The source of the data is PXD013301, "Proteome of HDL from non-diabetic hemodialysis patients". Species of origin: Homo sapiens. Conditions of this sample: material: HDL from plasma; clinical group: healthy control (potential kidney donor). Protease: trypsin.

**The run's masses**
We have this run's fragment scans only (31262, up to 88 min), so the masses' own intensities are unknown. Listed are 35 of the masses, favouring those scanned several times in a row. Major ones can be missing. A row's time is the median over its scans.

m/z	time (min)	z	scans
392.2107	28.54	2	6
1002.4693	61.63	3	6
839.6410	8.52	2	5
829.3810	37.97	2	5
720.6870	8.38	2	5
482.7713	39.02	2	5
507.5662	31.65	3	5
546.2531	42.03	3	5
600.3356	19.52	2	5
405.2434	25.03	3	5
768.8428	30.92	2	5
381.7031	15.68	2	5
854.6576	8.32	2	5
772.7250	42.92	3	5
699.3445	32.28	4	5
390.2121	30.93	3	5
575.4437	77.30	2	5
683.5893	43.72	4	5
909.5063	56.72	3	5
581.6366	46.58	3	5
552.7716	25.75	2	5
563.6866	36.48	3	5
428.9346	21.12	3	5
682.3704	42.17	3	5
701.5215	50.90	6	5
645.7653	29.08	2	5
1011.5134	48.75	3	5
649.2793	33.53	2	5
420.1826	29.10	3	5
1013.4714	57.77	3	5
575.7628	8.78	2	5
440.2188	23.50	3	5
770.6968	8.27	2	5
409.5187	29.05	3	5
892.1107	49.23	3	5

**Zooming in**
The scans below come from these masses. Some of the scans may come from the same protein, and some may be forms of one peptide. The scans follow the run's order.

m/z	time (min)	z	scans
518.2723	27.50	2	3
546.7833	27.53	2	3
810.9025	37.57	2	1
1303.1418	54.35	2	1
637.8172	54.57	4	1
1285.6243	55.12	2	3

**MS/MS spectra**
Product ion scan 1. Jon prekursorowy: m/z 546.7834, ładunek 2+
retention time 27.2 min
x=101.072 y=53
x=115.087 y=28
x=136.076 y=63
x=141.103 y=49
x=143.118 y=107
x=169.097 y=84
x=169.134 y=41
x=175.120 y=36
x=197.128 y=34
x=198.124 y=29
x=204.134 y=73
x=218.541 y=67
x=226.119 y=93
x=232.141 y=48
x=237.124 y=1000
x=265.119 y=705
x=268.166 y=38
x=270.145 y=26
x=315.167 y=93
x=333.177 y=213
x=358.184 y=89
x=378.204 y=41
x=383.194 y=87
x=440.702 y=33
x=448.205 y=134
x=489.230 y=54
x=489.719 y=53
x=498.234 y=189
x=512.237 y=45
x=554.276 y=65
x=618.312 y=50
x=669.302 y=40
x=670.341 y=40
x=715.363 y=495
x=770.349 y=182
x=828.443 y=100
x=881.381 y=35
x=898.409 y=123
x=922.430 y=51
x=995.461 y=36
Putative peptide: TYLPAVDEK(+57.02) (tentative) / TYLPAVDE(+57.02)K (doubtful)
These differ only in where the modification sits.
Protein: Apolipoprotein C-II (APOC2, P02655), if the peptide is right
Fragment matches (top candidate): 136.076: imm. Y; 141.103: PA-28 internal; 169.097: PA internal; 204.134: y1; 237.124: a2; 265.119: b2; 268.166: PAV internal; 315.167: y2-18; 333.177: y2; 358.184: y6^2; 378.204: b3; 383.194: PAVD internal; 448.205: y3; 512.237: PAVDE internal; 618.312: y5; 715.363: y6; 828.443: y7

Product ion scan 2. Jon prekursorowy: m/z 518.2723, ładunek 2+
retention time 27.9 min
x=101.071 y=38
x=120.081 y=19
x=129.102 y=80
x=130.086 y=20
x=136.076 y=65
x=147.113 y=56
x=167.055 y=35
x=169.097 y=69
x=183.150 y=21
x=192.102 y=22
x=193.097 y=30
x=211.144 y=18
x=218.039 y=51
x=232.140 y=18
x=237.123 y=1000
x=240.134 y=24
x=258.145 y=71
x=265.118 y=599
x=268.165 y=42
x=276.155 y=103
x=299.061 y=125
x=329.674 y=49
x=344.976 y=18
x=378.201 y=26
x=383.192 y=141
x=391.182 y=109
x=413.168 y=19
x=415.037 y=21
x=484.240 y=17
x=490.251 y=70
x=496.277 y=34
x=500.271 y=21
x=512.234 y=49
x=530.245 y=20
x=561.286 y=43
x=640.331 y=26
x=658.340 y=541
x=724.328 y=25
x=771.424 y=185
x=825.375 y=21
Putative peptide: TYLPAVDEK (confident)
Protein: Apolipoprotein C-II (APOC2, P02655)
Fragment matches: 129.102: y1-18; 130.086: y1-17; 136.076: imm. Y; 147.113: y1; 169.097: PA internal; 183.150: LP-28 internal; 211.144: LP internal; 237.123: a2; 258.145: y2-18; 265.118: b2; 268.165: PAV internal; 276.155: y2; 329.674: y6^2; 378.201: b3; 383.192: PAVD internal; 391.182: y3; 490.251: y4; 512.234: PAVDE internal; 561.286: y5; 640.331: y6-18; 658.340: y6; 771.424: y7

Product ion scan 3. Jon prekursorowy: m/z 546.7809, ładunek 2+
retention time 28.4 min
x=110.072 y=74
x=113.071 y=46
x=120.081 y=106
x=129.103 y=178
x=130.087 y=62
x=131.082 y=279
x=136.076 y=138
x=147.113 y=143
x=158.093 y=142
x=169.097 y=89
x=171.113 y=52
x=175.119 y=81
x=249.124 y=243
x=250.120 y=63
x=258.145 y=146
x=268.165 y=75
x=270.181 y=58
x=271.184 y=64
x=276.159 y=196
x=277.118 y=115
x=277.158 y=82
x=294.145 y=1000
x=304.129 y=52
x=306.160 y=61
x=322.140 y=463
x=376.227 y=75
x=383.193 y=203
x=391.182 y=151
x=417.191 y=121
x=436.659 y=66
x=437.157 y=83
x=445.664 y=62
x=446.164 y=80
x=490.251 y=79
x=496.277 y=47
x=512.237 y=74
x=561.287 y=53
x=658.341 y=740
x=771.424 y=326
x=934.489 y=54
Against scan 2, the neutral mass is about 57.02 Da heavier. The peaks in common include scan 2's y1, y2, y3, y4, y5, y6 and y7. Shifted by that mass: scan 2's b2 to 322.140.
Putative peptide: (+57.02)-TYLPAVDEK (fairly confident)
Protein: Apolipoprotein C-II (APOC2, P02655)
Fragment matches: 129.103: y1-18; 130.087: y1-17; 131.082: a1; 136.076: imm. Y; 147.113: y1; 169.097: PA internal; 171.113: AV internal; 258.145: y2-18; 268.165: PAV internal; 276.159: y2; 294.145: a2; 304.129: b2-18; 322.140: b2; 383.193: PAVD internal; 391.182: y3; 490.251: y4; 512.237: PAVDE internal; 561.287: y5; 658.341: y6; 771.424: y7; 934.489: y8

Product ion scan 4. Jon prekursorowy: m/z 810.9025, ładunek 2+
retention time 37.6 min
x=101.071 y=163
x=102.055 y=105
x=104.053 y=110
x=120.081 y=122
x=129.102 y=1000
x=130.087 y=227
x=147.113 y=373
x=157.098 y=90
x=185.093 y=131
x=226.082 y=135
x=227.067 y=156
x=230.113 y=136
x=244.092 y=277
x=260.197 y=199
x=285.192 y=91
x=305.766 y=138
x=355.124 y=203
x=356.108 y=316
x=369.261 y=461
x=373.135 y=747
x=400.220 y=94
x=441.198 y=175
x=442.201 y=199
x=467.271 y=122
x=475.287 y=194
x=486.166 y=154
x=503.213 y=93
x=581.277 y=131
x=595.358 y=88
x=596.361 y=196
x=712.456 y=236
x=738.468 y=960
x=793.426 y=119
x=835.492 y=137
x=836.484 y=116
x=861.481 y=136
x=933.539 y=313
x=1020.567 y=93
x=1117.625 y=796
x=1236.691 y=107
Putative peptide: QDEMPSPTFLTQVK (confident)
Protein: Apolipoprotein C-II (APOC2, P02655)
Fragment matches: 101.071: a1; 102.055: imm. E; 104.053: imm. M; 120.081: imm. F; 129.102: y1-18; 130.087: y1-17; 147.113: y1; 157.098: PS-28 internal; 185.093: PS internal; 226.082: b2-18; 227.067: b2-17; 230.113: TQ internal; 244.092: b2; 355.124: b3-18; 356.108: b3-17; 373.135: b3; 467.271: y8^2; 475.287: y4; 486.166: b4-18; 836.484: y7; 933.539: y8; 1020.567: y9; 1117.625: y10

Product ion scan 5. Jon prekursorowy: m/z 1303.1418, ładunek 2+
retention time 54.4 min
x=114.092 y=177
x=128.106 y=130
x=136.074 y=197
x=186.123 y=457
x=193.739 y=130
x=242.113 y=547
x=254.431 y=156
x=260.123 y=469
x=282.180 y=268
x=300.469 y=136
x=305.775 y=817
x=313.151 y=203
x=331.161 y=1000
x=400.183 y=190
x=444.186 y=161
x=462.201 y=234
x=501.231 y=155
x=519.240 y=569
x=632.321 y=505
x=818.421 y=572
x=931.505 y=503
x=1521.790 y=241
Putative peptide: STAAMSTYTGIFTDQVLSVLK(+57.02)GEE (doubtful) / STAAMSTYTGIFTDQVLSVLKGE(+57.02)E (doubtful) / STAAMSTYTGIFTDQVLSVLKGEE(+57.02) (doubtful)
These differ only in where the modification sits.
Protein: Apolipoprotein C-II (APOC2, P02655), if the peptide is right
Fragment matches (top candidate): 136.074: imm. Y; 242.113: b3-18; 260.123: b3; 313.151: b4-18; 331.161: b4; 444.186: b5-18; 462.201: b5; 501.231: y4-18; 519.240: y4; 632.321: y5; 818.421: y7; 931.505: y8; 1521.790: y13

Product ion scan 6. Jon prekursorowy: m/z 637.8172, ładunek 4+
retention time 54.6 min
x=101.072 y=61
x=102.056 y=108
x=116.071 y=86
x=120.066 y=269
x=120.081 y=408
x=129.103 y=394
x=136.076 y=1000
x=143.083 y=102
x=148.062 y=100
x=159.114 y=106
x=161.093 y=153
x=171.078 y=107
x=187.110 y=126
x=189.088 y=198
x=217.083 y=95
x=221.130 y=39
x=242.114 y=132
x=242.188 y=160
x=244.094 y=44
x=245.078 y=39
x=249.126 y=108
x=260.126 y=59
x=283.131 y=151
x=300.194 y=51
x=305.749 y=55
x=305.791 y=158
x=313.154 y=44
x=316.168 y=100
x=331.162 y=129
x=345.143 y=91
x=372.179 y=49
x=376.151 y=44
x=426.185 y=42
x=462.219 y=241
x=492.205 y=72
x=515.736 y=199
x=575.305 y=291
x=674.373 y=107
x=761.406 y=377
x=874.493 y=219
Putative peptide: STAAMSTYTGIFTDQVLSVLKGEE (fairly confident)
Protein: Apolipoprotein C-II (APOC2, P02655)
Fragment matches: 101.072: imm. Q; 102.056: imm. E; 120.081: imm. F; 136.076: imm. Y; 143.083: AA internal; 148.062: y1; 159.114: SV-28 internal; 161.093: a2; 171.078: b2-18; 187.110: SV internal; 189.088: b2; 217.083: TD internal; 221.130: FT-28 internal; 242.114: b3-18; 242.188: LK internal; 244.094: DQ internal; 249.126: FT internal; 260.126: b3; 300.194: VLS internal; 313.154: b4-18; 331.162: b4; 345.143: TDQ internal; 462.219: y4; 575.305: y5; 674.373: y6; 761.406: y7; 874.493: y8

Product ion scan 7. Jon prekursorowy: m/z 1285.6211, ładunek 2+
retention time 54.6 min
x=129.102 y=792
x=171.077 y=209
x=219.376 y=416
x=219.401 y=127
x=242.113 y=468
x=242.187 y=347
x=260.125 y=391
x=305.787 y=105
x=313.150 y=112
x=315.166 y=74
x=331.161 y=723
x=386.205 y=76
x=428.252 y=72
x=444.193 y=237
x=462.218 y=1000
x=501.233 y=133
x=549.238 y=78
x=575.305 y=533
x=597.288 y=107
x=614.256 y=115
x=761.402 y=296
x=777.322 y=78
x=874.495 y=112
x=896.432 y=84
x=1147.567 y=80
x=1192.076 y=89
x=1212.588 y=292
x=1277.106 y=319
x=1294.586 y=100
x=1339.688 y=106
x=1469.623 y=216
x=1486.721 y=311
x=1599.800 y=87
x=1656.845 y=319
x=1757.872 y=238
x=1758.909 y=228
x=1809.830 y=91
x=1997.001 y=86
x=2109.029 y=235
Against scan 6, the neutral mass is about 21.99 Da heavier. The peaks in common include that scan's b3, b4, y4, y5, y7 and y8.
Putative peptide: STAAMSTYTGIFTDQVLSVLKGEE + a sodium ion in place of a proton (+21.982 Da) (site open) (fairly confident)
Protein: Apolipoprotein C-II (APOC2, P02655)
Fragment matches: 171.077: b2-18; 242.113: b3-18; 242.187: LK internal; 260.125: b3; 313.150: b4-18; 315.166: KGE internal; 331.161: b4; 428.252: QVLS internal; 444.193: b5-18; 462.218: y4; 549.238: b6; 575.305: y5; 761.402: y7; 874.495: y8; 1147.567: b22^2; 1277.106: prec-17^2; 1339.688: y12; 1469.623: b14; 1486.721: y13; 1599.800: y14; 1656.845: y15; 1757.872: y16; 1809.830: b17; 2109.029: b20

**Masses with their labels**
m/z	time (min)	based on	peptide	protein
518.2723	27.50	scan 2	TYLPAVDEK	APOC2
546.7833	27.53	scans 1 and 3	(+57.02)-TYLPAVDEK	APOC2
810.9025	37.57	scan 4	QDEMPSPTFLTQVK	APOC2
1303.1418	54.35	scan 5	STAAMSTYTGIFTDQVLSVLK(+57.02)GEE (only a guess)	APOC2, if the peptide is right
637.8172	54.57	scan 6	STAAMSTYTGIFTDQVLSVLKGEE	APOC2
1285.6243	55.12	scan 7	STAAMSTYTGIFTDQVLSVLKGEE, carrying a sodium ion in place of a proton (+21.982 Da) at an undetermined site	APOC2

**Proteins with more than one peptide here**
- Scans 2, 3, 4, 6 and 7: 3 peptides of Apolipoprotein C-II (APOC2, P02655). These scans cover residues 28-41, 62-70 and 78-101 of its 101 residues. Scans 1 and 5 may belong here too.